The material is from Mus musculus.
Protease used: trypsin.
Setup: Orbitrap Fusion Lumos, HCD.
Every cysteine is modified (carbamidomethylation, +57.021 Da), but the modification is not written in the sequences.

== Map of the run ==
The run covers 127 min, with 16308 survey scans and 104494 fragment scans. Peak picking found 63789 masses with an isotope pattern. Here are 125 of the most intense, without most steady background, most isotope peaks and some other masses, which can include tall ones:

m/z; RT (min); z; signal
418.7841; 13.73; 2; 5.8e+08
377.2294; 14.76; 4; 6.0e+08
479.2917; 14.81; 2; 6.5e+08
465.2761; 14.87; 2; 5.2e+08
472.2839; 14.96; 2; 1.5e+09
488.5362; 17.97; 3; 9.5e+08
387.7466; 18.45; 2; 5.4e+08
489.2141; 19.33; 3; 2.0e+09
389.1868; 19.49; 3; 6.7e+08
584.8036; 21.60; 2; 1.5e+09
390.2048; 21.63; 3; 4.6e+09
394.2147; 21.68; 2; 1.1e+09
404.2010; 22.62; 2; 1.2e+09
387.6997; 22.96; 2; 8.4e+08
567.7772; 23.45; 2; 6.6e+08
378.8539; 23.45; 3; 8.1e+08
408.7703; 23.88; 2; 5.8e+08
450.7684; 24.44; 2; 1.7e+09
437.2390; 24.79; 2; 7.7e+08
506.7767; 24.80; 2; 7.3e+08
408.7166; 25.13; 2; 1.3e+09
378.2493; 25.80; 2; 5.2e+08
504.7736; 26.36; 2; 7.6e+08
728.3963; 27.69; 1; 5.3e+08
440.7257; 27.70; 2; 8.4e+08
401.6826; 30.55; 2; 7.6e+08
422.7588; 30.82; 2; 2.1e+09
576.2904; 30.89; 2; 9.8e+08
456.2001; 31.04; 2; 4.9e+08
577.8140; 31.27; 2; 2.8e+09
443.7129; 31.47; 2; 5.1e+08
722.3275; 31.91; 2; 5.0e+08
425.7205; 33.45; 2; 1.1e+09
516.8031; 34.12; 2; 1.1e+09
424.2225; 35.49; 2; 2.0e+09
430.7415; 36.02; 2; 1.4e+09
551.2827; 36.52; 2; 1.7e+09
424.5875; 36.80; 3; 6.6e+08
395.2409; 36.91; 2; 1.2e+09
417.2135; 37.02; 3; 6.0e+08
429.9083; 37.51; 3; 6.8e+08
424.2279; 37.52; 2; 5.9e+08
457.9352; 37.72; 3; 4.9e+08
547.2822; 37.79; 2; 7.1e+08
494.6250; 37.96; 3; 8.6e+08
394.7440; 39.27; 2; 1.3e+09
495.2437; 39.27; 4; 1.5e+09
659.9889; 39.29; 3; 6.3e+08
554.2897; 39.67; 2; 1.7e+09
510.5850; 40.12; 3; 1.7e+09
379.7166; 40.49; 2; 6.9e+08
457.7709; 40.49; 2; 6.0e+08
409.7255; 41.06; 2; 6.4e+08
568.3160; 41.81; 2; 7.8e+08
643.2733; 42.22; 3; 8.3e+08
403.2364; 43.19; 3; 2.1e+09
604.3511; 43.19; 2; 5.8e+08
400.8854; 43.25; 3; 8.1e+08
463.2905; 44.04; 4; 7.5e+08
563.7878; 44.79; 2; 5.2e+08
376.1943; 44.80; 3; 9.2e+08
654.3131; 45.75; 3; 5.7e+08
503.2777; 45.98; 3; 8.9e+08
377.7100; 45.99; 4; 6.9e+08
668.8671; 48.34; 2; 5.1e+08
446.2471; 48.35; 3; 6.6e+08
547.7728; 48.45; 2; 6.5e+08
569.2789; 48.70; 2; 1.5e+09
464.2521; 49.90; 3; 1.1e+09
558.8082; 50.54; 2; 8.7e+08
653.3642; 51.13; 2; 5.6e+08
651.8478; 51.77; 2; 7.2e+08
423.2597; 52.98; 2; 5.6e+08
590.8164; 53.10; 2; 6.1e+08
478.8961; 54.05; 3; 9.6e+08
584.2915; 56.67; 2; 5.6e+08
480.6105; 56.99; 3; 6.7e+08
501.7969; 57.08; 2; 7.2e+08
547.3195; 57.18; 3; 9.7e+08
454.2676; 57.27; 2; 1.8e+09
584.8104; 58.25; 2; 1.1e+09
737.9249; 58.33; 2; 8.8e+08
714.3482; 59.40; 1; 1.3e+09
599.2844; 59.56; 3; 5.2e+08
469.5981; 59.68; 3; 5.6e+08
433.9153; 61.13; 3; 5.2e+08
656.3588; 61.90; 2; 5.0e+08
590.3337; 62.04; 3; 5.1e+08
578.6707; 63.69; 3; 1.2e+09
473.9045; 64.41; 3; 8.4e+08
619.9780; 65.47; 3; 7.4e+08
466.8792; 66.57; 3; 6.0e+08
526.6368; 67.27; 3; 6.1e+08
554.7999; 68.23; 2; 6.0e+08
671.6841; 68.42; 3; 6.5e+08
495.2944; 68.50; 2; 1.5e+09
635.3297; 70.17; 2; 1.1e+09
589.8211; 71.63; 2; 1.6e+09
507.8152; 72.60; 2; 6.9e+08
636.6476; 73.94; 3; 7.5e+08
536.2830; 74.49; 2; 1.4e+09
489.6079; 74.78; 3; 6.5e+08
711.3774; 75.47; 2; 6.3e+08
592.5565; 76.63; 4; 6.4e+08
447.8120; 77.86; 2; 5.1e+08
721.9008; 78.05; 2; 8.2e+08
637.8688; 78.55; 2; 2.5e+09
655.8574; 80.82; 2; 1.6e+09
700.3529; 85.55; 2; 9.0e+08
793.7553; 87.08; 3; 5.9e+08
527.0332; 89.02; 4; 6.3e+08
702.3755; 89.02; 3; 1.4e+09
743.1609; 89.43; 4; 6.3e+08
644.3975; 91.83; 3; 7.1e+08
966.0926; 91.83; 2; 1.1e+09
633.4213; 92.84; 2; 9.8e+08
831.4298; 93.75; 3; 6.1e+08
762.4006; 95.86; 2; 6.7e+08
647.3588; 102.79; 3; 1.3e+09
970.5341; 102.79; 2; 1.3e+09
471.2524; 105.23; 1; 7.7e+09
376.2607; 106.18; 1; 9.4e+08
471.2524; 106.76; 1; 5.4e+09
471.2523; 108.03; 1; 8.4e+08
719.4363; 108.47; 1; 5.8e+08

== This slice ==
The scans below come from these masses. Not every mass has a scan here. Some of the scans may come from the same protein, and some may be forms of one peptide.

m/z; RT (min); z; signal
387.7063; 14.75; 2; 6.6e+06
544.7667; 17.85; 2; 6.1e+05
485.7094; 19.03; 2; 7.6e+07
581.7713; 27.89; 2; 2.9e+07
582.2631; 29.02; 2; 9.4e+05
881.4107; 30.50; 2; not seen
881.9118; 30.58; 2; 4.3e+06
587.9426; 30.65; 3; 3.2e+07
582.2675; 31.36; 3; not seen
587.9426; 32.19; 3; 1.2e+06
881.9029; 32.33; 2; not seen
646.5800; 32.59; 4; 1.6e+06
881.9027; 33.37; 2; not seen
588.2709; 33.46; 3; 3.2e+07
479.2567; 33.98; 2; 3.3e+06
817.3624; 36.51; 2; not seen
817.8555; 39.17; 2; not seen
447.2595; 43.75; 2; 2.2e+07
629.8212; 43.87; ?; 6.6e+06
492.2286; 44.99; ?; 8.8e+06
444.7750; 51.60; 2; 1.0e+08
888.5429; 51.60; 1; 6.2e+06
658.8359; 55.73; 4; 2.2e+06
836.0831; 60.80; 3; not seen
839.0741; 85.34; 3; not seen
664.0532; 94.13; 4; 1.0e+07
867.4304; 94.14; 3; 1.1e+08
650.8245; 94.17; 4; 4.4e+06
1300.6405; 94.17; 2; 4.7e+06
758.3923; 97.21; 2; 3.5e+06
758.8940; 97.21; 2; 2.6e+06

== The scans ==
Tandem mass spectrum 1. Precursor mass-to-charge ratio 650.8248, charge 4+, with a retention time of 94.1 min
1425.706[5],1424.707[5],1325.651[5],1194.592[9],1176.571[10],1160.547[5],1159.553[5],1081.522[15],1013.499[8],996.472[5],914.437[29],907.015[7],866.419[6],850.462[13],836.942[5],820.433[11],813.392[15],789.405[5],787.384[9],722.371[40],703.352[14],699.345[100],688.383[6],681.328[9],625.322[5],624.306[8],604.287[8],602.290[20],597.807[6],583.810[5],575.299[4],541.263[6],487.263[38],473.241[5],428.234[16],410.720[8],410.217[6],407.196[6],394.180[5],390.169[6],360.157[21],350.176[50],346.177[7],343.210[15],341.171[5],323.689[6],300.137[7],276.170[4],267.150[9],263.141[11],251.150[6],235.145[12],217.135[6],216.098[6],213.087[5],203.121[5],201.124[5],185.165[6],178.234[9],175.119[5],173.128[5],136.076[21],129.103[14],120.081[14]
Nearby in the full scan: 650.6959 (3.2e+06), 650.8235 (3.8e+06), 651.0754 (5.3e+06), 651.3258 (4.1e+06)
Potential peptides:
* FFKPAMPFDLMVYVTNPDGSPAR	99%
Assignments: 175.119 = y1, 343.210 = y3, 487.263 = y5, 602.290 = y6, 699.345 = y7, 350.176 = y7^2, 813.392 = y8, 407.196 = y8^2, 914.437 = y9, 1013.499 = y10, 1176.571 = y11, 722.371 = b6, 410.217 = b7^2, 1081.522 = b9, 541.263 = b9^2, 1194.592 = b10, 597.807 = b10^2, 1325.651 = b11, 1424.707 = b12, 681.328 = y7-H2O, 341.171 = y7-H2O^2, 996.472 = y10-NH3, 1159.553 = y11-NH3, 203.121 = b3-H2O^2, 267.150 = a2, 173.128 = int. VT-CO, 201.124 = int. VT, 213.087 = int. PD, 216.098 = int. TN, 235.145 = int. VY-CO, 263.141 = int. VY, 276.170 = int. FK, 300.137 = int. PAM, 360.157 = int. PFD, 394.180 = int. MVY, 428.234 = int. KPAM, 473.241 = int. PFDL, 703.352 = int. PFDLMV, 120.081 = imm F, 136.076 = imm Y, 1160.547 = y11-NH3 13C, 1425.706 = b12 13C

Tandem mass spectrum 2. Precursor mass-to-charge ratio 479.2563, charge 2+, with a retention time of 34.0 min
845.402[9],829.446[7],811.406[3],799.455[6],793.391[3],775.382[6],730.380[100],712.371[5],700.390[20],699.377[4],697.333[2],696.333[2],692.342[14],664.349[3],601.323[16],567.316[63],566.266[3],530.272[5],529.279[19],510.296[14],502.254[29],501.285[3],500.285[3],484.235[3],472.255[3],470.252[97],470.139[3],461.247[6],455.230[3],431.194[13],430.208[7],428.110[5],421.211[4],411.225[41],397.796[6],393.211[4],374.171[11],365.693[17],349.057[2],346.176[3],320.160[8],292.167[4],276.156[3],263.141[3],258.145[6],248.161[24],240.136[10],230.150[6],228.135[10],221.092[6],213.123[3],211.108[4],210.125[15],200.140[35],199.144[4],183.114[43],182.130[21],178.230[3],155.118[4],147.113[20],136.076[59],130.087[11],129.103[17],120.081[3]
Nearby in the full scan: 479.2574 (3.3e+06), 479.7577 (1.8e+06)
Potential peptides:
* QVYGVYTK	99%
Assignments: 147.113 = y1, 248.161 = y2, 411.225 = y3, 510.296 = y4, 567.316 = y5, 730.380 = y6, 365.693 = y6^2, 829.446 = y7, 228.135 = b2, 811.406 = b7, 129.103 = y1-H2O, 130.087 = y1-NH3, 230.150 = y2-H2O, 393.211 = y3-H2O, 712.371 = y6-H2O, 210.125 = b2-H2O, 211.108 = b2-NH3, 374.171 = b3-NH3, 430.208 = b4-H2O, 431.194 = b4-NH3, 529.279 = b5-H2O, 692.342 = b6-H2O, 793.391 = b7-H2O, 200.140 = a2, 470.252 = precursor-H2O^2, 221.092 = int. YG, 263.141 = int. VY, 320.160 = int. VYG, 421.211 = int. GVYT, 136.076 = imm Y
Another precursor seems to contribute: ASVVVPEEK (2+, m/z 479.27): 258.145 = b3, 276.156 = y2, 502.254 = y4, 601.323 = y5, 700.390 = y6, 799.455 = y7

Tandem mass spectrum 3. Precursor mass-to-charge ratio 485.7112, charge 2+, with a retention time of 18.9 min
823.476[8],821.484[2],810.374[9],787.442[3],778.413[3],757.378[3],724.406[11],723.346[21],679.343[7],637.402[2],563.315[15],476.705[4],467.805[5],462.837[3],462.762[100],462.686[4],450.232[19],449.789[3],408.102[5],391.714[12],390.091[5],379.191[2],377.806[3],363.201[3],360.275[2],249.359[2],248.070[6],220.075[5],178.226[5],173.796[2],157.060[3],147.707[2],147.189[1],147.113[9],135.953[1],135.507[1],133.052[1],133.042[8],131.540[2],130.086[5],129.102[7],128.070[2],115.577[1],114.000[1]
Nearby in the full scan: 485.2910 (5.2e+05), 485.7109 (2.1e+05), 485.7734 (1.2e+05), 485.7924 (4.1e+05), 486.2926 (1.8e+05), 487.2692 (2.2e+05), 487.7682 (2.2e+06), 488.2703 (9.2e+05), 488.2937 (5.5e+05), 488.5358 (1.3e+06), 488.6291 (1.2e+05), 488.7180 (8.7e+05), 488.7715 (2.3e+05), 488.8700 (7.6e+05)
Potential peptides:
* CSCISTSR	99%
From: C-X-C motif chemokine 9 (Cxcl9, P18340)
Assignments: 363.201 = y3, 450.232 = y4, 563.315 = y5, 723.346 = y6, 810.374 = y7, 248.070 = b2, 408.102 = b3, 390.091 = b3-H2O, 133.042 = a1, 220.075 = a2, 476.705 = precursor-H2O^2

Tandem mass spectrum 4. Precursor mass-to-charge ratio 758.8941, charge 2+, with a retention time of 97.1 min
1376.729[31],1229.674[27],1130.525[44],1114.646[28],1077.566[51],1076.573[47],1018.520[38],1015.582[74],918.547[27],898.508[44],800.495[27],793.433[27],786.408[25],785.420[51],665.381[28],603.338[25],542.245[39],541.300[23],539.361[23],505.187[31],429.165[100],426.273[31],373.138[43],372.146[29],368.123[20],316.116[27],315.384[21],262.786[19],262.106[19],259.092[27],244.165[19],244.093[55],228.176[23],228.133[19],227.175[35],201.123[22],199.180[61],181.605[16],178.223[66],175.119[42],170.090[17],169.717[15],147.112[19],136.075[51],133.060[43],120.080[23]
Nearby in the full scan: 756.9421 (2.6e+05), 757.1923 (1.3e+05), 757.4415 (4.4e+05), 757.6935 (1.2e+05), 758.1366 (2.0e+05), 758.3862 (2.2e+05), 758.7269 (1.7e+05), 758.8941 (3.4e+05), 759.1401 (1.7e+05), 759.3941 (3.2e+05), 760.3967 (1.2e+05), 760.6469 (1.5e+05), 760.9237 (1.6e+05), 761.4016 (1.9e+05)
Potential peptides:
* LLQALMDILNEEN at M+1	99%
From: Neuroendocrine convertase 1 (Pcsk1, P63239)
Assignments: 133.060 = y1, 262.106 = y2, 505.187 = y4, 227.175 = b2, 426.273 = b4, 539.361 = b5, 785.420 = b7, 898.508 = b8, 244.093 = y2-H2O, 373.138 = y3-H2O, 199.180 = a2

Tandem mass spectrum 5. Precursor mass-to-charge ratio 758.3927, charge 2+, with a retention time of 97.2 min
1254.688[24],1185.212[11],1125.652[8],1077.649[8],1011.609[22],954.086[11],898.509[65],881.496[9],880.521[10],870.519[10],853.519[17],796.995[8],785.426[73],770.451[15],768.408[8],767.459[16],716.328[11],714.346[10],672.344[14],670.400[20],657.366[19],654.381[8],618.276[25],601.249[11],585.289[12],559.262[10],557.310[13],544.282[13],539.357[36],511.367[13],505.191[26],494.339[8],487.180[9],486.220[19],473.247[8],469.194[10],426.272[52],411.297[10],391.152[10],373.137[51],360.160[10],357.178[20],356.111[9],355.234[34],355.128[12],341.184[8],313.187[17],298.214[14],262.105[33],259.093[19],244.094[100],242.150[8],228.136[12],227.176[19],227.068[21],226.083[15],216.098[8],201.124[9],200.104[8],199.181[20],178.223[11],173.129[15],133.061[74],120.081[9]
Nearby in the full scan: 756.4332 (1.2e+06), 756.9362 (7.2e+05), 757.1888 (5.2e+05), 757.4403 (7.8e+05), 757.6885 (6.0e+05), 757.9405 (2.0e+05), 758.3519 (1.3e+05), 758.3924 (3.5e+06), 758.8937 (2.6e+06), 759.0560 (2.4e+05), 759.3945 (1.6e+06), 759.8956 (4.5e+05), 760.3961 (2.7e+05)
Potential peptides:
* LLQALMDILNEEN	99%
From: Neuroendocrine convertase 1 (Pcsk1, P63239)
Assignments: 133.061 = y1, 262.105 = y2, 391.152 = y3, 505.191 = y4, 618.276 = y5, 227.176 = b2, 355.234 = b3, 426.272 = b4, 539.357 = b5, 670.400 = b6, 785.426 = b7, 898.509 = b8, 1125.652 = b10, 1254.688 = b11, 244.094 = y2-H2O, 373.137 = y3-H2O, 487.180 = y4-H2O, 601.249 = y5-NH3, 768.408 = b7-NH3, 881.496 = b8-NH3, 199.181 = a2, 870.519 = a8, 200.104 = int. QA, 228.136 = int. LN, 242.150 = int. LQ, 259.093 = int. EE, 313.187 = int. LQA, 357.178 = int. LNE, 360.160 = int. LMD, 473.247 = int. LMDI, 486.220 = int. LNEE

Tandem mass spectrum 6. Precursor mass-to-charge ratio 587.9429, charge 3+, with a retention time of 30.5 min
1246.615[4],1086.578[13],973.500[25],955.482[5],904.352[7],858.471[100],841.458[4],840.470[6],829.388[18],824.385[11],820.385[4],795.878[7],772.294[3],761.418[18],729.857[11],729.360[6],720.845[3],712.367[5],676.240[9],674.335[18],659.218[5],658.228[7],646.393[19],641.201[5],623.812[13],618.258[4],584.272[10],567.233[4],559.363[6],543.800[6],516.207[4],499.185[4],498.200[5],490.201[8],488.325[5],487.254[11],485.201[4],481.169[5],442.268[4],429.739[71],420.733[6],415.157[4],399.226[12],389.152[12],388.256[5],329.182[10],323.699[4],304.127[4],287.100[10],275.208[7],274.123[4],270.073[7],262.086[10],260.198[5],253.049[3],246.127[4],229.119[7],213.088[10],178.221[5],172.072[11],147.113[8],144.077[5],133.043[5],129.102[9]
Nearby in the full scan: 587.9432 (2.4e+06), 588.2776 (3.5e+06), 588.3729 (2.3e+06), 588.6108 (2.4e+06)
Potential peptides:
* NGDQTCLDPDSANVKK	99%
From: C-X-C motif chemokine 9 (Cxcl9, P18340)
Assignments: 147.113 = y1, 275.208 = y2, 488.325 = y4, 559.363 = y5, 646.393 = y6, 323.699 = y6^2, 761.418 = y7, 858.471 = y8, 429.739 = y8^2, 973.500 = y9, 487.254 = y9^2, 1086.578 = y10, 543.800 = y10^2, 1246.615 = y11, 623.812 = y11^2, 674.335 = y12^2, 795.878 = y14^2, 824.385 = y15^2, 172.072 = b2, 287.100 = b3, 415.157 = b4, 516.207 = b5, 676.240 = b6, 904.352 = b8, 129.102 = y1-H2O, 840.470 = y8-H2O, 420.733 = y8-H2O^2, 955.482 = y9-H2O, 729.360 = y13-H2O^2, 729.857 = y13-NH3^2, 270.073 = b3-NH3, 498.200 = b5-H2O, 499.185 = b5-NH3, 658.228 = b6-H2O, 659.218 = b6-NH3, 772.294 = b7-NH3, 144.077 = a2, 213.088 = int. DP, 229.119 = int. LD, 246.127 = int. CL-CO, 262.086 = int. TC, 274.123 = int. CL, 389.152 = int. CLD, 485.201 = int. PDSAN, 490.201 = int. TCLD, 584.272 = int. PDSANV, 133.043 = imm C(cam)

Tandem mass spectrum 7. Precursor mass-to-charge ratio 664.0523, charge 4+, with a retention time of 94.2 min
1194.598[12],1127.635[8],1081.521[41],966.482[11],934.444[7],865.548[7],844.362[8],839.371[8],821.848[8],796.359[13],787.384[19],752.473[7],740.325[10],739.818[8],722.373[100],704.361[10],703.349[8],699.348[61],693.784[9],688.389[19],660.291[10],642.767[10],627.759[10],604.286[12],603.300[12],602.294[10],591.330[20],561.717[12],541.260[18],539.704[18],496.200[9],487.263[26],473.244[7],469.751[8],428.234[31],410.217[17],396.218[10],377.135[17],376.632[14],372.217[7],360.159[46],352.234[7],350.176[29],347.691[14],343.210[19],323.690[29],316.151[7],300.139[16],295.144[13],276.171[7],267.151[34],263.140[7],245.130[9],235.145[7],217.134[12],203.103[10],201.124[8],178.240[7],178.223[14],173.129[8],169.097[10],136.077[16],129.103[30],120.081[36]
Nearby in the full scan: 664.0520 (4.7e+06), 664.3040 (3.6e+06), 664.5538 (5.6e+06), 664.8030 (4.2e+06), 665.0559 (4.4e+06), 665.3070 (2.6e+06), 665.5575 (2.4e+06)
Potential peptides: no confident match

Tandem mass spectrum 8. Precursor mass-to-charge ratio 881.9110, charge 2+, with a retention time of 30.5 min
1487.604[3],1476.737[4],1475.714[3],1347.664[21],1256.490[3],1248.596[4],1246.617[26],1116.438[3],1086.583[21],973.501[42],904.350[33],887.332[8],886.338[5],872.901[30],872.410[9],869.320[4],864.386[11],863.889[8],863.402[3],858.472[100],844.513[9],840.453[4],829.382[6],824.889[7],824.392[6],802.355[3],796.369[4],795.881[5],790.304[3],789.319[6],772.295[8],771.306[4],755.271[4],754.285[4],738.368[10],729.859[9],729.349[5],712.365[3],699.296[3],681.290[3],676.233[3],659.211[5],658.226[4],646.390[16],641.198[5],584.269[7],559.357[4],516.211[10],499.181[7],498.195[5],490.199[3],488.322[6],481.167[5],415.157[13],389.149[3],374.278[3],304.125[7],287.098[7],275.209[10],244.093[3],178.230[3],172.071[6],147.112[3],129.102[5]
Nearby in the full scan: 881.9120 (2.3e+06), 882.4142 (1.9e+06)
Potential peptides:
* NGDQTCLDPDSANVKK at M+1	99%
From: C-X-C motif chemokine 9 (Cxcl9, P18340)
Assignments: 147.112 = y1, 275.209 = y2, 374.278 = y3, 488.322 = y4, 559.357 = y5, 646.390 = y6, 858.472 = y8, 973.501 = y9, 1086.583 = y10, 1246.617 = y11, 1347.664 = y12, 1475.714 = y13, 738.368 = y13^2, 795.881 = y14^2, 824.392 = y15^2, 172.071 = b2, 287.098 = b3, 415.157 = b4, 516.211 = b5, 676.233 = b6, 789.319 = b7, 904.350 = b8, 1116.438 = b10, 1487.604 = b14, 129.102 = y1-H2O, 840.453 = y8-H2O, 729.349 = y13-H2O^2, 729.859 = y13-NH3^2, 498.195 = b5-H2O, 499.181 = b5-NH3, 658.226 = b6-H2O, 659.211 = b6-NH3, 771.306 = b7-H2O, 772.295 = b7-NH3, 886.338 = b8-H2O, 887.332 = b8-NH3, 1256.490 = b12-H2O, 872.410 = precursor-H2O^2, 872.901 = precursor-NH3^2, 244.093 = int. DQ, 389.149 = int. CLD, 490.199 = int. TCLD, 584.269 = int. PDSANV, 824.889 = y15^2 13C

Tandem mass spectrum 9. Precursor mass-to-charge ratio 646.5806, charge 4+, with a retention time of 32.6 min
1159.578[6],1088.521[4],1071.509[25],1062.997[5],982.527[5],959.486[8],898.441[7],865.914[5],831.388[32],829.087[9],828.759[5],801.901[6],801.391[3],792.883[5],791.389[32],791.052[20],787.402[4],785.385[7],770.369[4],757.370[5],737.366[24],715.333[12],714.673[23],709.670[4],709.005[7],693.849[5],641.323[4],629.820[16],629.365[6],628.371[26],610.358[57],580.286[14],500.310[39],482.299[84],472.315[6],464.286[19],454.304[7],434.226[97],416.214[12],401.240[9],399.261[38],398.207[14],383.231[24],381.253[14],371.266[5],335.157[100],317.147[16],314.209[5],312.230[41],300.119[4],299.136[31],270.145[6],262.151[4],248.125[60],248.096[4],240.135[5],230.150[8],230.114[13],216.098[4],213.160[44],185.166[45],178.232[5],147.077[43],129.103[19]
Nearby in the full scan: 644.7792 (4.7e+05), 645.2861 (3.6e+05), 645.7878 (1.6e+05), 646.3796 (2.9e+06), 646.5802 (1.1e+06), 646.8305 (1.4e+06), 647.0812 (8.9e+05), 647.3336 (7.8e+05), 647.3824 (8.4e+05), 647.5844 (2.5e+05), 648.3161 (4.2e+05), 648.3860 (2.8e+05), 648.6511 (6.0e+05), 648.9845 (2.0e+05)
Potential peptides:
* VITKPEGQEQSQVAEKPVEDESR	99%
Assignments: 262.151 = y2, 831.388 = y7, 959.486 = y8, 1088.521 = y9, 580.286 = y10^2, 629.820 = y11^2, 693.849 = y12^2, 737.366 = y13^2, 801.391 = y14^2, 865.914 = y15^2, 1071.509 = y19^2, 714.673 = y19^3, 757.370 = y20^3, 791.052 = y21^3, 213.160 = b2, 314.209 = b3, 982.527 = b9, 792.883 = y14-NH3^2, 1062.997 = y19-NH3^2, 185.166 = a2, 791.389 = y21^3 13C

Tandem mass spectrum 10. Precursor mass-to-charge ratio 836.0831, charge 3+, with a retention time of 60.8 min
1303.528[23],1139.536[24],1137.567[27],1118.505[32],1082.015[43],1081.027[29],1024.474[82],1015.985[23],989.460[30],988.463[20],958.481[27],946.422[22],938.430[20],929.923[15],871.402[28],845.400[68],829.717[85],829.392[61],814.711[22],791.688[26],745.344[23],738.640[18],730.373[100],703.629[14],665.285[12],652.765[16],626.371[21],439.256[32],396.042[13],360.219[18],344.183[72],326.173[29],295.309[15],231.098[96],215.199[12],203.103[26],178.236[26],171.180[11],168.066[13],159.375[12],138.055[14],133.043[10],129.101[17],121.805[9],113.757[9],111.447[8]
Potential peptides:
* TEIIATLKN[+0.9840]GDQTCLDPDSANVK at M+2	85%
* TEIIATLKNGDQ[+0.9840]TCLDPDSANVK at M+2	5%
From: C-X-C motif chemokine 9 (Cxcl9, P18340)
Assignments (best match): 360.219 = y3, 730.373 = y7, 845.400 = y8, 958.481 = y9, 1118.505 = y10, 938.430 = y17^2, 1024.474 = y19^2, 1081.027 = y20^2, 1137.567 = y21^2, 231.098 = b2, 344.183 = b3, 129.101 = y1-H2O, 929.923 = y17-NH3^2, 1015.985 = y19-NH3^2, 326.173 = b3-H2O, 439.256 = b4-H2O, 203.103 = a2, 829.392 = precursor-H2O^3, 133.043 = imm C(cam)

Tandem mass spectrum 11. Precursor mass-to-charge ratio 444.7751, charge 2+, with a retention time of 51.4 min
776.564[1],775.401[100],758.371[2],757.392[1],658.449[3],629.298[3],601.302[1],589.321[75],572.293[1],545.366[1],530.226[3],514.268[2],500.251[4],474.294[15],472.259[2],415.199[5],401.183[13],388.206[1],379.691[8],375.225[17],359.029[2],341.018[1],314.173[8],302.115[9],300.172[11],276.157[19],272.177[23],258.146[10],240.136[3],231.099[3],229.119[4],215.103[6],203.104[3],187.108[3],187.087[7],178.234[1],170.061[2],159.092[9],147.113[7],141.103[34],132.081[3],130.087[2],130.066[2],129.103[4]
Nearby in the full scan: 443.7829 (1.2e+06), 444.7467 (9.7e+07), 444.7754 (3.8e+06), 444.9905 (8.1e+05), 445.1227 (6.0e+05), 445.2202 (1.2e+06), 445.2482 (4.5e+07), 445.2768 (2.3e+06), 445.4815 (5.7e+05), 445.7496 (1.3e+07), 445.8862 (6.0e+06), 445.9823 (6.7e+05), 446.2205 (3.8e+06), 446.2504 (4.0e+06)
Potential peptides:
* TEIIATLK	90%
From: C-X-C motif chemokine 9 (Cxcl9, P18340)
Assignments: 147.113 = y1, 545.366 = y5, 658.449 = y6, 231.099 = b2, 129.103 = y1-H2O, 130.087 = y1-NH3, 203.104 = a2

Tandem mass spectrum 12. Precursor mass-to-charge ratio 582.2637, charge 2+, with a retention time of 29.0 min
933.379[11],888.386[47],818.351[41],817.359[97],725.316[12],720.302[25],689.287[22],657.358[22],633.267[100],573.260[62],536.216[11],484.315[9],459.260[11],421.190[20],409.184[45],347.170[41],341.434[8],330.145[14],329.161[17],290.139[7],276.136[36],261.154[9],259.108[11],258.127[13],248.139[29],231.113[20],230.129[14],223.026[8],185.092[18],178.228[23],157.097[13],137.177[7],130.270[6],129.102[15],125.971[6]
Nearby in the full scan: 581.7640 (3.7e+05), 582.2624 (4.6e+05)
Potential peptides:
* QFAPSPN[+0.9840]CNK	98%
From: C-X-C motif chemokine 9 (Cxcl9, P18340)
Assignments: 261.154 = y2, 421.190 = y3, 536.216 = y4, 633.267 = y5, 720.302 = y6, 817.359 = y7, 409.184 = y7^2, 888.386 = y8, 276.136 = b2, 347.170 = b3, 129.102 = y1-H2O, 258.127 = b2-H2O, 259.108 = b2-NH3, 329.161 = b3-H2O, 330.145 = b3-NH3, 725.316 = b7-H2O, 248.139 = a2, 573.260 = precursor-H2O^2, 157.097 = int. PS-CO, 185.092 = int. PS

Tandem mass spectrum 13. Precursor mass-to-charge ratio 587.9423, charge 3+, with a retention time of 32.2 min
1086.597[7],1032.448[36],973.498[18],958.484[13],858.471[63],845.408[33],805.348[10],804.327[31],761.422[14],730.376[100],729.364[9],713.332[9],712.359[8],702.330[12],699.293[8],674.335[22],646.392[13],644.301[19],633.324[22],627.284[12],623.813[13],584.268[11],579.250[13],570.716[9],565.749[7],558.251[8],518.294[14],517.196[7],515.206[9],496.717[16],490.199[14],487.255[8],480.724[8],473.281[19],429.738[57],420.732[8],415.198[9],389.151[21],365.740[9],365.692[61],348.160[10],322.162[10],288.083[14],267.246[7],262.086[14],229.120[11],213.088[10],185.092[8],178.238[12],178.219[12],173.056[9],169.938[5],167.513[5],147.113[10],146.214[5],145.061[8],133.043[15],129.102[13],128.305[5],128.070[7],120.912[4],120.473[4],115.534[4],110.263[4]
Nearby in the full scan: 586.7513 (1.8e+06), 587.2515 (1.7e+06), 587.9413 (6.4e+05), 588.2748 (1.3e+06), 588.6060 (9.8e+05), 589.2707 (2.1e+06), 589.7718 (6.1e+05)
The same precursor as scan 6, but 2 min later. Shared peaks include that scan's y7, y8, y8^2, y9, y9^2, y10, y11^2 and y12^2.
Potential peptides:
* NGDQTCLDPDSANVKK	99%
From: C-X-C motif chemokine 9 (Cxcl9, P18340)
Assignments: 147.113 = y1, 646.392 = y6, 761.422 = y7, 858.471 = y8, 429.738 = y8^2, 973.498 = y9, 487.255 = y9^2, 1086.597 = y10, 623.813 = y11^2, 674.335 = y12^2, 129.102 = y1-H2O, 420.732 = y8-H2O^2, 729.364 = y13-H2O^2, 389.151 = int. CLD, 490.199 = int. TCLD, 584.268 = int. PDSANV, 133.043 = imm C(cam)

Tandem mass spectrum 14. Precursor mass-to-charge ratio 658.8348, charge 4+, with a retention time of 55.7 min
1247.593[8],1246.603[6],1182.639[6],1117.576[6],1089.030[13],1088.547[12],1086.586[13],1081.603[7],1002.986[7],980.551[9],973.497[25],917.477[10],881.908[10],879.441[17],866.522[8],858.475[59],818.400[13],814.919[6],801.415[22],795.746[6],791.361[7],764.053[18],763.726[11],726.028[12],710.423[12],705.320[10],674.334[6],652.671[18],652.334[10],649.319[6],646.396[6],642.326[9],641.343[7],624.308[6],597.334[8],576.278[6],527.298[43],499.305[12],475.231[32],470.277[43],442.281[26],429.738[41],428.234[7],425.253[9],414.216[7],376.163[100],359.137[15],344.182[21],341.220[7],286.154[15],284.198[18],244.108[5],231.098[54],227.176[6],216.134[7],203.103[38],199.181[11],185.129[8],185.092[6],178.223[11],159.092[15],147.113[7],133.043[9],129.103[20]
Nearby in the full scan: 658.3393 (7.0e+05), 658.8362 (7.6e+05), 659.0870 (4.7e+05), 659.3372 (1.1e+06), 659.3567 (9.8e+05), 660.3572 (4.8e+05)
Relative to scan 6, the neutral mass is about 870.50 Da heavier. Shared peaks include that scan's y1, y6, y8, y8^2, y9, y10, y11 and y12^2.
Potential peptides:
* TEIIATLKN[+0.9840]GDQTCLDPDSANVKK	80%
From: C-X-C motif chemokine 9 (Cxcl9, P18340), if the peptide is right
Assignments: 147.113 = y1, 646.396 = y6, 216.134 = y6^3, 858.475 = y8, 429.738 = y8^2, 973.497 = y9, 1086.586 = y10, 1246.603 = y11, 674.334 = y12^2, 881.908 = y16^2, 1088.547 = y20^2, 726.028 = y20^3, 763.726 = y21^3, 801.415 = y22^3, 231.098 = b2, 344.182 = b3, 129.103 = y1-H2O, 203.103 = a2, 133.043 = imm C(cam)

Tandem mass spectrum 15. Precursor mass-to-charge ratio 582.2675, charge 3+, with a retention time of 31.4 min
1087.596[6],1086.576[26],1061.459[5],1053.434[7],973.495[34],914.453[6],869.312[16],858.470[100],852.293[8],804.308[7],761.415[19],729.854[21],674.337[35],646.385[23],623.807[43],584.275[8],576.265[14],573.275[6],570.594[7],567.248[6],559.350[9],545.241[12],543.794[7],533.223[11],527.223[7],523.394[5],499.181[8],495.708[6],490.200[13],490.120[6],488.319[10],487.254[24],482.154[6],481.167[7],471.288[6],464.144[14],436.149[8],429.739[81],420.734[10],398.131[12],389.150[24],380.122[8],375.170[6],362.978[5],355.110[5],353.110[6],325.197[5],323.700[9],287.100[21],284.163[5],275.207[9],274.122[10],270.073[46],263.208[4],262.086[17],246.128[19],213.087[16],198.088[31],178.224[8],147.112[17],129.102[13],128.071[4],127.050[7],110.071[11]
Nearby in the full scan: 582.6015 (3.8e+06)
Against scan 13, the neutral mass is about 17.02 Da lighter. Recurring here: that scan's y7, y8, y8^2, y9, y9^2, y10, y11^2 and y12^2.
Potential peptides:
* NGDQ[-17.0265]TCLDPDSANVKK	65%
* N[-17.0265]GDQTCLDPDSANVKK	10%
The site of the modification is ambiguous.
From: C-X-C motif chemokine 9 (Cxcl9, P18340), if the peptide is right
Assignments (best match): 147.112 = y1, 275.207 = y2, 488.319 = y4, 559.350 = y5, 646.385 = y6, 323.700 = y6^2, 761.415 = y7, 858.470 = y8, 429.739 = y8^2, 973.495 = y9, 487.254 = y9^2, 1086.576 = y10, 543.794 = y10^2, 623.807 = y11^2, 674.337 = y12^2, 729.854 = y13^2, 287.100 = b3, 398.131 = b4, 499.181 = b5, 129.102 = y1-H2O, 471.288 = y4-NH3, 420.734 = y8-H2O^2, 270.073 = b3-NH3, 380.122 = b4-H2O, 481.167 = b5-H2O, 482.154 = b5-NH3, 869.312 = b8-H2O, 576.265 = precursor-H2O^3, 213.087 = int. Q[-17.0265]T, 246.128 = int. CL-CO, 262.086 = int. TC, 274.122 = int. CL, 375.170 = int. TCL, 389.150 = int. CLD, 490.200 = int. TCLD

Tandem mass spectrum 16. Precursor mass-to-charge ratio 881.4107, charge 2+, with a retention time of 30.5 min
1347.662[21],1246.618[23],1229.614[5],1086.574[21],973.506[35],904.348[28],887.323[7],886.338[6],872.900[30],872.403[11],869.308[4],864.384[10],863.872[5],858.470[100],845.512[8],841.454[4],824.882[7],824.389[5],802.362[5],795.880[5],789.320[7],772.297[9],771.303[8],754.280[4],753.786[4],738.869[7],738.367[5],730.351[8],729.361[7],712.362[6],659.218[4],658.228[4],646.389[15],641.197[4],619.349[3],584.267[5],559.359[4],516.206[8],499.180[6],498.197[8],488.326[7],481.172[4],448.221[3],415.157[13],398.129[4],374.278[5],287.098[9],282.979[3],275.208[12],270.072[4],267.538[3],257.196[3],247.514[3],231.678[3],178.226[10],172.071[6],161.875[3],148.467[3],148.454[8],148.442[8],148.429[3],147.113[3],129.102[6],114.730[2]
The same neutral mass as scan 6, in a different charge state and at about the same time. Recurring here: that scan's y5, y6, y8, y9, y10, y11, y14^2 and y15^2.
Potential peptides:
* NGDQTCLDPDSANVKK	99%
From: C-X-C motif chemokine 9 (Cxcl9, P18340)
Assignments: 147.113 = y1, 275.208 = y2, 374.278 = y3, 488.326 = y4, 559.359 = y5, 646.389 = y6, 858.470 = y8, 973.506 = y9, 1086.574 = y10, 1246.618 = y11, 1347.662 = y12, 738.367 = y13^2, 795.880 = y14^2, 824.389 = y15^2, 172.071 = b2, 287.098 = b3, 415.157 = b4, 516.206 = b5, 789.320 = b7, 904.348 = b8, 129.102 = y1-H2O, 257.196 = y2-H2O, 841.454 = y8-NH3, 729.361 = y13-H2O^2, 270.072 = b3-NH3, 398.129 = b4-NH3, 498.197 = b5-H2O, 499.180 = b5-NH3, 658.228 = b6-H2O, 659.218 = b6-NH3, 771.303 = b7-H2O, 772.297 = b7-NH3, 886.338 = b8-H2O, 887.323 = b8-NH3, 872.403 = precursor-H2O^2, 872.900 = precursor-NH3^2, 584.267 = int. PDSANV, 738.869 = y13^2 13C

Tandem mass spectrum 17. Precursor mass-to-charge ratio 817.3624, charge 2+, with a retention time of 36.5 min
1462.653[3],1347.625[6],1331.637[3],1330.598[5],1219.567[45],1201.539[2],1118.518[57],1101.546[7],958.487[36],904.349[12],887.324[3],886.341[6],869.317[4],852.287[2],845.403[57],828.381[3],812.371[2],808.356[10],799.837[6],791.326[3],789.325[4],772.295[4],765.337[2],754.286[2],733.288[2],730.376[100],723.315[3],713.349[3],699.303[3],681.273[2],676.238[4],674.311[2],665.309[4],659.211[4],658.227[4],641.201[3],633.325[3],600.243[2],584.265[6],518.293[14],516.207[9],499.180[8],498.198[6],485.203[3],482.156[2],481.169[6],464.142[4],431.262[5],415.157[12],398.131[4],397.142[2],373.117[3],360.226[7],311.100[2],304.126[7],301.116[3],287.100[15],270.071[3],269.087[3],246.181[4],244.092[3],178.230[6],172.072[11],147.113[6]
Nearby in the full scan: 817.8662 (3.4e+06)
Against scan 13, the neutral mass is about 128.09 Da lighter. The peaks in common include scan 13's y1. Shifted by that mass: that scan's y6 to 518.293 (y5 here), y7 to 633.325 (y6 here), y8 to 730.376 (y7 here), y9 to 845.403 (y8 here), y10 to 958.487 (y9 here).
Potential peptides:
* NGDQTCLDPDSANVK	99%
From: C-X-C motif chemokine 9 (Cxcl9, P18340)
Assignments: 147.113 = y1, 246.181 = y2, 360.226 = y3, 431.262 = y4, 518.293 = y5, 633.325 = y6, 730.376 = y7, 845.403 = y8, 958.487 = y9, 1118.518 = y10, 1219.567 = y11, 1347.625 = y12, 674.311 = y12^2, 1462.653 = y13, 172.072 = b2, 287.100 = b3, 415.157 = b4, 516.207 = b5, 676.238 = b6, 789.325 = b7, 904.349 = b8, 713.349 = y7-NH3, 828.381 = y8-NH3, 1330.598 = y12-NH3, 665.309 = y12-H2O^2, 723.315 = y13-NH3^2, 269.087 = b3-H2O, 270.071 = b3-NH3, 398.131 = b4-NH3, 498.198 = b5-H2O, 499.180 = b5-NH3, 658.227 = b6-H2O, 659.211 = b6-NH3, 772.295 = b7-NH3, 886.341 = b8-H2O, 887.324 = b8-NH3, 808.356 = precursor-H2O^2, 244.092 = int. DQ, 301.116 = int. GDQ, 485.203 = int. PDSAN, 584.265 = int. PDSANV

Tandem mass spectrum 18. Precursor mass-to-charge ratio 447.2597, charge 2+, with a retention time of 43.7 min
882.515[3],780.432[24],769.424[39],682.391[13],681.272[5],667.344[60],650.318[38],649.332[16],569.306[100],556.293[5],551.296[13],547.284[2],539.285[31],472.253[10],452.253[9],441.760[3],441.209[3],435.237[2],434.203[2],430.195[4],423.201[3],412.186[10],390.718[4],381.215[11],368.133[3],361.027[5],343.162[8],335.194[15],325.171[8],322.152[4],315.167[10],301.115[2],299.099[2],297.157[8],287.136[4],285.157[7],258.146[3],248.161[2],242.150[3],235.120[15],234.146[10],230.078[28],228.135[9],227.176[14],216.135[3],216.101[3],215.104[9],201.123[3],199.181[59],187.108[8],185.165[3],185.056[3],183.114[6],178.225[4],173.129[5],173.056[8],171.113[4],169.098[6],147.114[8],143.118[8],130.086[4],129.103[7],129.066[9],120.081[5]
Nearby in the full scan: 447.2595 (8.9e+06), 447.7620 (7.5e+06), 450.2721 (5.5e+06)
Potential peptides:
* LLQSAFSK	99%
From: Neuroendocrine convertase 1 (Pcsk1, P63239)
Assignments: 147.114 = y1, 234.146 = y2, 381.215 = y3, 452.253 = y4, 539.285 = y5, 667.344 = y6, 780.432 = y7, 390.718 = y7^2, 227.176 = b2, 129.103 = y1-H2O, 130.086 = y1-NH3, 216.135 = y2-H2O, 649.332 = y6-H2O, 650.318 = y6-NH3, 325.171 = y6-H2O^2, 199.181 = a2, 216.101 = int. QS, 242.150 = int. LQ, 287.136 = int. QSA, 434.203 = int. QSAF, 120.081 = imm F
Another precursor seems to contribute: GAVDGGLSIPHSTK (3+, m/z 446.91): 129.066 = b2, 228.135 = b3, 248.161 = y2, 335.194 = y3, 343.162 = b4, 472.253 = y4, 569.306 = y5, 682.391 = y6, 769.424 = y7

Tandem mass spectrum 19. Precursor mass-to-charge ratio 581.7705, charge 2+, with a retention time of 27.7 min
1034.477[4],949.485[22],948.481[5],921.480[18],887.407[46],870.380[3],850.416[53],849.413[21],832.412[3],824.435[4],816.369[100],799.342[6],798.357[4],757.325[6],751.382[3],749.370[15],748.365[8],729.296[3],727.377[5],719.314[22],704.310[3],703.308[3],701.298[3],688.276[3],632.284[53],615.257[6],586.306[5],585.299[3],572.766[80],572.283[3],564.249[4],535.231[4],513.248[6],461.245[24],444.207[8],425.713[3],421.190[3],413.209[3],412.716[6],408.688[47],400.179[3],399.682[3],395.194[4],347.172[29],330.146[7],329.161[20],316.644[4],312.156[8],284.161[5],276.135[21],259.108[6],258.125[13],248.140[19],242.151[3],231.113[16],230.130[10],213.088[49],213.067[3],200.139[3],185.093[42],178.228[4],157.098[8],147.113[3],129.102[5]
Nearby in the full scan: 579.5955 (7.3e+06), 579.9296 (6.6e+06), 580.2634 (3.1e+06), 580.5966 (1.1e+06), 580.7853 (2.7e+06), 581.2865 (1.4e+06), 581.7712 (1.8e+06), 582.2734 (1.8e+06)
Against scan 12, this peptide measures about 0.99 Da lighter. Recurring here: that scan's b2, b3 and y3. Shifted by that mass, divided by the ion's charge: that scan's y4 to 535.231, y5 to 632.284, y6 to 719.314, y7 to 816.369, y7^2 to 408.688.
Potential peptides:
* QFAPSPNCNK	99%
From: C-X-C motif chemokine 9 (Cxcl9, P18340)
Assignments: 147.113 = y1, 421.190 = y3, 535.231 = y4, 632.284 = y5, 316.644 = y5^2, 719.314 = y6, 816.369 = y7, 408.688 = y7^2, 887.407 = y8, 444.207 = y8^2, 1034.477 = y9, 276.135 = b2, 347.172 = b3, 129.102 = y1-H2O, 615.257 = y5-NH3, 798.357 = y7-H2O, 799.342 = y7-NH3, 399.682 = y7-H2O^2, 400.179 = y7-NH3^2, 870.380 = y8-NH3, 258.125 = b2-H2O, 259.108 = b2-NH3, 329.161 = b3-H2O, 330.146 = b3-NH3, 513.248 = b5-H2O, 248.140 = a2, 572.766 = precursor-H2O^2, 157.098 = int. PS-CO, 185.093 = int. PS

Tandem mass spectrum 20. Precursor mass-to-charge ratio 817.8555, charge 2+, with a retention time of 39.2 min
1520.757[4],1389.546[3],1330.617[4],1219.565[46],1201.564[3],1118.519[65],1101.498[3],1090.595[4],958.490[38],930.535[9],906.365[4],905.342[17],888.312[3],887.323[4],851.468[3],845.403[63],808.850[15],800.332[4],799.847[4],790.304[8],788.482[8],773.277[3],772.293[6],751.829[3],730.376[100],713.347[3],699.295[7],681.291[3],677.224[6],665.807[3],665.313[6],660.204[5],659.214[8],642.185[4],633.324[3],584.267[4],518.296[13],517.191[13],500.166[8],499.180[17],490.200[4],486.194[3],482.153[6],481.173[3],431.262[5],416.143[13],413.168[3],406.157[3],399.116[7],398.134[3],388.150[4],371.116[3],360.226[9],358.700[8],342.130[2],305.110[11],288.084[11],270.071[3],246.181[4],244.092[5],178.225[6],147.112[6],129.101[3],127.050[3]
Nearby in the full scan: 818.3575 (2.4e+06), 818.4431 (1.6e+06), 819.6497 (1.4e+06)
Relative to scan 17, this peptide measures about 0.99 Da heavier. The peaks in common include scan 17's y4, y5, y6, y7, y8, y9, y10 and y11. Moved by the same mass: that scan's b3 to 288.084, b4 to 416.143, b5 to 517.191, b6 to 677.224, b7 to 790.304.
Potential peptides:
* N[+0.9840]GDQTCLDPDSANVK	98%
From: C-X-C motif chemokine 9 (Cxcl9, P18340)
Assignments: 147.112 = y1, 246.181 = y2, 360.226 = y3, 431.262 = y4, 518.296 = y5, 633.324 = y6, 730.376 = y7, 845.403 = y8, 958.490 = y9, 1118.519 = y10, 1219.565 = y11, 288.084 = b3, 416.143 = b4, 517.191 = b5, 677.224 = b6, 790.304 = b7, 905.342 = b8, 129.101 = y1-H2O, 713.347 = y7-NH3, 1101.498 = y10-NH3, 1201.564 = y11-H2O, 665.313 = y12-H2O^2, 665.807 = y12-NH3^2, 751.829 = y14-NH3^2, 270.071 = b3-H2O, 398.134 = b4-H2O, 399.116 = b4-NH3, 499.180 = b5-H2O, 500.166 = b5-NH3, 659.214 = b6-H2O, 772.293 = b7-H2O, 773.277 = b7-NH3, 887.323 = b8-H2O, 888.312 = b8-NH3, 388.150 = a4, 808.850 = precursor-H2O^2, 244.092 = int. DQ, 490.200 = int. TCLD, 584.267 = int. PDSANV

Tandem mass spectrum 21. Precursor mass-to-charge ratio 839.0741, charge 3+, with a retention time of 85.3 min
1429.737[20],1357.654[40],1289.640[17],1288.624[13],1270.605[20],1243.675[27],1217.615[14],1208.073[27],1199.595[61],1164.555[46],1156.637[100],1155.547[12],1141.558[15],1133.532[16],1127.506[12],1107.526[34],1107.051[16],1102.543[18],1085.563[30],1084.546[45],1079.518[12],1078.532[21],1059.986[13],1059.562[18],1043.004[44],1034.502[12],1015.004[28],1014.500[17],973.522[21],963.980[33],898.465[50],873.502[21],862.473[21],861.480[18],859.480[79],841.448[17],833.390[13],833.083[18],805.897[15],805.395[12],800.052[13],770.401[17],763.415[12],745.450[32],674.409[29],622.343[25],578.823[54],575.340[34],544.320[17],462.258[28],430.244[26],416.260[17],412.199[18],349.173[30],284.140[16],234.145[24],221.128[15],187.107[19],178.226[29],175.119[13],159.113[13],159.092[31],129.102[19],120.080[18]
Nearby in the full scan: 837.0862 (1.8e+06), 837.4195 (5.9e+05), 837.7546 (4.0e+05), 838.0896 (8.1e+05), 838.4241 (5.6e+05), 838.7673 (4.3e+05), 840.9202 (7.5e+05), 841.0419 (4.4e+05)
Potential peptides: not identified

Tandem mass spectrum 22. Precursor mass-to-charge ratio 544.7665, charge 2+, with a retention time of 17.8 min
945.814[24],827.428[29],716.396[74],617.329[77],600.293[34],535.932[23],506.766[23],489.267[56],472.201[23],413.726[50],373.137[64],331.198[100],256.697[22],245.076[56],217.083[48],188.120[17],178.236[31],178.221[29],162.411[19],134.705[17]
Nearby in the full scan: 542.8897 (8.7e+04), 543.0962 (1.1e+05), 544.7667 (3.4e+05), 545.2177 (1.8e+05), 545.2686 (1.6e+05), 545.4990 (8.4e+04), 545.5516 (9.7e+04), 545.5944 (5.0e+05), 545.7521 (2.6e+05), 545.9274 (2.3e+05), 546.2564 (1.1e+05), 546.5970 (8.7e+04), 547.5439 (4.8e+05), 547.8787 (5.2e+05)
Potential peptides:
* DEQVQGTPSK	99%
From: Neuroendocrine convertase 1 (Pcsk1, P63239)
Assignments: 331.198 = y3, 489.267 = y5, 617.329 = y6, 716.396 = y7, 245.076 = b2, 373.137 = b3, 472.201 = b4, 600.293 = y6-NH3, 827.428 = y8-NH3, 413.726 = y8-H2O^2, 217.083 = a2

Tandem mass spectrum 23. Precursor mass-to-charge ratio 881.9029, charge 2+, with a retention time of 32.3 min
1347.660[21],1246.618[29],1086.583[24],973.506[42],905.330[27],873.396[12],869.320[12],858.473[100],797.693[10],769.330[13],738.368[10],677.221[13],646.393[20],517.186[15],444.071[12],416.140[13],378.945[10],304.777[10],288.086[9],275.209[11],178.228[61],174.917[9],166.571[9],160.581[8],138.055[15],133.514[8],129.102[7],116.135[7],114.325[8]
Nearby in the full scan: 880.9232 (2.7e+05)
Compared with scan 6, the neutral mass is about 0.98 Da heavier. Shared peaks include scan 6's y2, y6, y8, y9, y10 and y11. Moved by the same mass: that scan's b3 to 288.086, b4 to 416.140, b5 to 517.186, b6 to 677.221, b8 to 905.330.
Potential peptides:
* N[+0.9840]GDQTCLDPDSANVKK	98%
From: C-X-C motif chemokine 9 (Cxcl9, P18340)
Assignments: 275.209 = y2, 646.393 = y6, 858.473 = y8, 973.506 = y9, 1086.583 = y10, 1246.618 = y11, 1347.660 = y12, 738.368 = y13^2, 288.086 = b3, 416.140 = b4, 517.186 = b5, 677.221 = b6, 905.330 = b8, 129.102 = y1-H2O, 873.396 = precursor-NH3^2

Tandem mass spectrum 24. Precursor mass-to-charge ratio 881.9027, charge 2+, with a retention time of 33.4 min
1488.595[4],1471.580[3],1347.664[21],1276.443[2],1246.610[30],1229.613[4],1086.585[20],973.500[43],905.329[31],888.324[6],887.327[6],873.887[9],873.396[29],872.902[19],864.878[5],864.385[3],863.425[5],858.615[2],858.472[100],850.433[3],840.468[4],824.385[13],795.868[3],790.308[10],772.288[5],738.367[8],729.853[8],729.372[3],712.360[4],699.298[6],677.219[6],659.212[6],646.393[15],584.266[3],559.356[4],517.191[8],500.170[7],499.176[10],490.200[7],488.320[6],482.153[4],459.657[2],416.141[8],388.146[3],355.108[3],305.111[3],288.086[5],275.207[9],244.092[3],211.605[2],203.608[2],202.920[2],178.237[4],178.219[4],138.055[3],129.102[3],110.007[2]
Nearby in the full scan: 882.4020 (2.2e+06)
The same precursor as scan 23. The peaks in common include scan 23's y2, y6, y8, y9, y10, y11, y12 and y13^2.
Potential peptides:
* N[+0.9840]GDQTCLDPDSANVKK	99%
From: C-X-C motif chemokine 9 (Cxcl9, P18340)
Assignments: 275.207 = y2, 488.320 = y4, 559.356 = y5, 646.393 = y6, 858.472 = y8, 973.500 = y9, 1086.585 = y10, 1246.610 = y11, 1347.664 = y12, 738.367 = y13^2, 795.868 = y14^2, 824.385 = y15^2, 288.086 = b3, 416.141 = b4, 517.191 = b5, 677.219 = b6, 790.308 = b7, 905.329 = b8, 1488.595 = b14, 129.102 = y1-H2O, 840.468 = y8-H2O, 729.853 = y13-NH3^2, 499.176 = b5-H2O, 500.170 = b5-NH3, 659.212 = b6-H2O, 772.288 = b7-H2O, 887.327 = b8-H2O, 1471.580 = b14-NH3, 388.146 = a4, 872.902 = precursor-H2O^2, 873.396 = precursor-NH3^2, 244.092 = int. DQ, 490.200 = int. TCLD, 584.266 = int. PDSANV, 888.324 = b8-H2O 13C

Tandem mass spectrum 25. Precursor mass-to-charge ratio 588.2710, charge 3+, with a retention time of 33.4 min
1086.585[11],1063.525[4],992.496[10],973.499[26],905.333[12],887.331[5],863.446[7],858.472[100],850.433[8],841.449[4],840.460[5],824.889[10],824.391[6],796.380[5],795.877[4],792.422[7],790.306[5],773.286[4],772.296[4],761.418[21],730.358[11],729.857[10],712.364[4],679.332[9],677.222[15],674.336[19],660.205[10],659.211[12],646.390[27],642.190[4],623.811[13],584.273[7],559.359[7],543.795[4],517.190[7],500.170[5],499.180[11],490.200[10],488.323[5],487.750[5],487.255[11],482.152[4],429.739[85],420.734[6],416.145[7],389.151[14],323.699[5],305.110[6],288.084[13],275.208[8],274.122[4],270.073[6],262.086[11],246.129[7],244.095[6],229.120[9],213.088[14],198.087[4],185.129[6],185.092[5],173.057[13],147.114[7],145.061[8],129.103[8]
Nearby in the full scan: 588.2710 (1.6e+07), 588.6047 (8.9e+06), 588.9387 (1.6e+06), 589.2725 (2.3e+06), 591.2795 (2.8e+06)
The same neutral mass as scan 23, at another charge. The peaks in common include scan 23's b5, b6, b8, y2, y6, y8, y9 and y10.
Potential peptides:
* N[+0.9840]GDQTCLDPDSANVKK	99%
From: C-X-C motif chemokine 9 (Cxcl9, P18340)
Assignments: 147.114 = y1, 275.208 = y2, 488.323 = y4, 559.359 = y5, 646.390 = y6, 323.699 = y6^2, 761.418 = y7, 858.472 = y8, 429.739 = y8^2, 973.499 = y9, 487.255 = y9^2, 1086.585 = y10, 543.795 = y10^2, 623.811 = y11^2, 674.336 = y12^2, 795.877 = y14^2, 824.391 = y15^2, 173.057 = b2, 288.084 = b3, 416.145 = b4, 517.190 = b5, 677.222 = b6, 790.306 = b7, 905.333 = b8, 129.103 = y1-H2O, 840.460 = y8-H2O, 841.449 = y8-NH3, 420.734 = y8-H2O^2, 729.857 = y13-NH3^2, 270.073 = b3-H2O, 499.180 = b5-H2O, 500.170 = b5-NH3, 659.211 = b6-H2O, 772.296 = b7-H2O, 773.286 = b7-NH3, 887.331 = b8-H2O, 145.061 = a2, 185.092 = int. DP-CO, 213.088 = int. DP, 229.120 = int. LD, 244.095 = int. DQ, 246.129 = int. CL-CO, 262.086 = int. TC, 274.122 = int. CL, 389.151 = int. CLD, 490.200 = int. TCLD, 584.273 = int. PDSANV, 730.358 = y13-NH3^2 13C, 796.380 = y14^2 13C, 824.889 = y15^2 13C

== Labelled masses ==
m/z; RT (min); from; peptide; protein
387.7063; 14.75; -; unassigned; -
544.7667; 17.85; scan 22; DEQVQGTPSK; Pcsk1
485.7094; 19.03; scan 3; CSCISTSR; Cxcl9
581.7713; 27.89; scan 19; QFAPSPNCNK; Cxcl9
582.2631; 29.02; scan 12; QFAPSPN[+0.9840]CNK; Cxcl9
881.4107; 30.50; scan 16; NGDQTCLDPDSANVKK; Cxcl9
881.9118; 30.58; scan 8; NGDQTCLDPDSANVKK at M+1; Cxcl9
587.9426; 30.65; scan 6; NGDQTCLDPDSANVKK; Cxcl9
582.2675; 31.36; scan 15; NGDQ[-17.0265]TCLDPDSANVKK (uncertain); Cxcl9, if the peptide is right
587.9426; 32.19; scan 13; NGDQTCLDPDSANVKK; Cxcl9
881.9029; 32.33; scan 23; N[+0.9840]GDQTCLDPDSANVKK; Cxcl9
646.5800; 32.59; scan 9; VITKPEGQEQSQVAEKPVEDESR; -
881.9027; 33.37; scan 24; N[+0.9840]GDQTCLDPDSANVKK; Cxcl9
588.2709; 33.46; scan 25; N[+0.9840]GDQTCLDPDSANVKK; Cxcl9
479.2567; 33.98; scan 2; QVYGVYTK; -
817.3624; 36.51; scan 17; NGDQTCLDPDSANVK; Cxcl9
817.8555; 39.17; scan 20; N[+0.9840]GDQTCLDPDSANVK; Cxcl9
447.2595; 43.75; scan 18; LLQSAFSK; Pcsk1
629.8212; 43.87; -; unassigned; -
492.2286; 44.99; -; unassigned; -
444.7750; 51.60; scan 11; TEIIATLK; Cxcl9
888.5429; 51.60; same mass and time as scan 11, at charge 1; TEIIATLK; Cxcl9
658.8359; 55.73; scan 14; TEIIATLKN[+0.9840]GDQTCLDPDSANVKK (uncertain); Cxcl9, if the peptide is right
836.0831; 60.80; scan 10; TEIIATLKN[+0.9840]GDQTCLDPDSANVK at M+2; Cxcl9
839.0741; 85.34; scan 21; unassigned; -
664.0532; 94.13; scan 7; unassigned; -
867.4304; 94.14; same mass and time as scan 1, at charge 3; FFKPAMPFDLMVYVTNPDGSPAR; -
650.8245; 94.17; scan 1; FFKPAMPFDLMVYVTNPDGSPAR; -
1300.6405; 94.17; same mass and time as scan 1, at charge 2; FFKPAMPFDLMVYVTNPDGSPAR; -
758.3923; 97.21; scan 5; LLQALMDILNEEN; Pcsk1
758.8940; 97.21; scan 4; LLQALMDILNEEN at M+1; Pcsk1

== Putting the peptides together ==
- Scans 3, 6, 8, 10, 11, 12, 13, 16, 17, 19, 20, 23, 24 and 25: 6 peptides of C-X-C motif chemokine 9 (Cxcl9, P18340). These scans cover residues 30-37 and 50-83 of its 126 residues. Scans 14 and 15 may belong here too.
- Scans 4, 5, 18 and 22: 3 peptides of Neuroendocrine convertase 1 (Pcsk1, P63239). These scans cover residues 656-665, 670-677 and 741-753 of its 753 residues.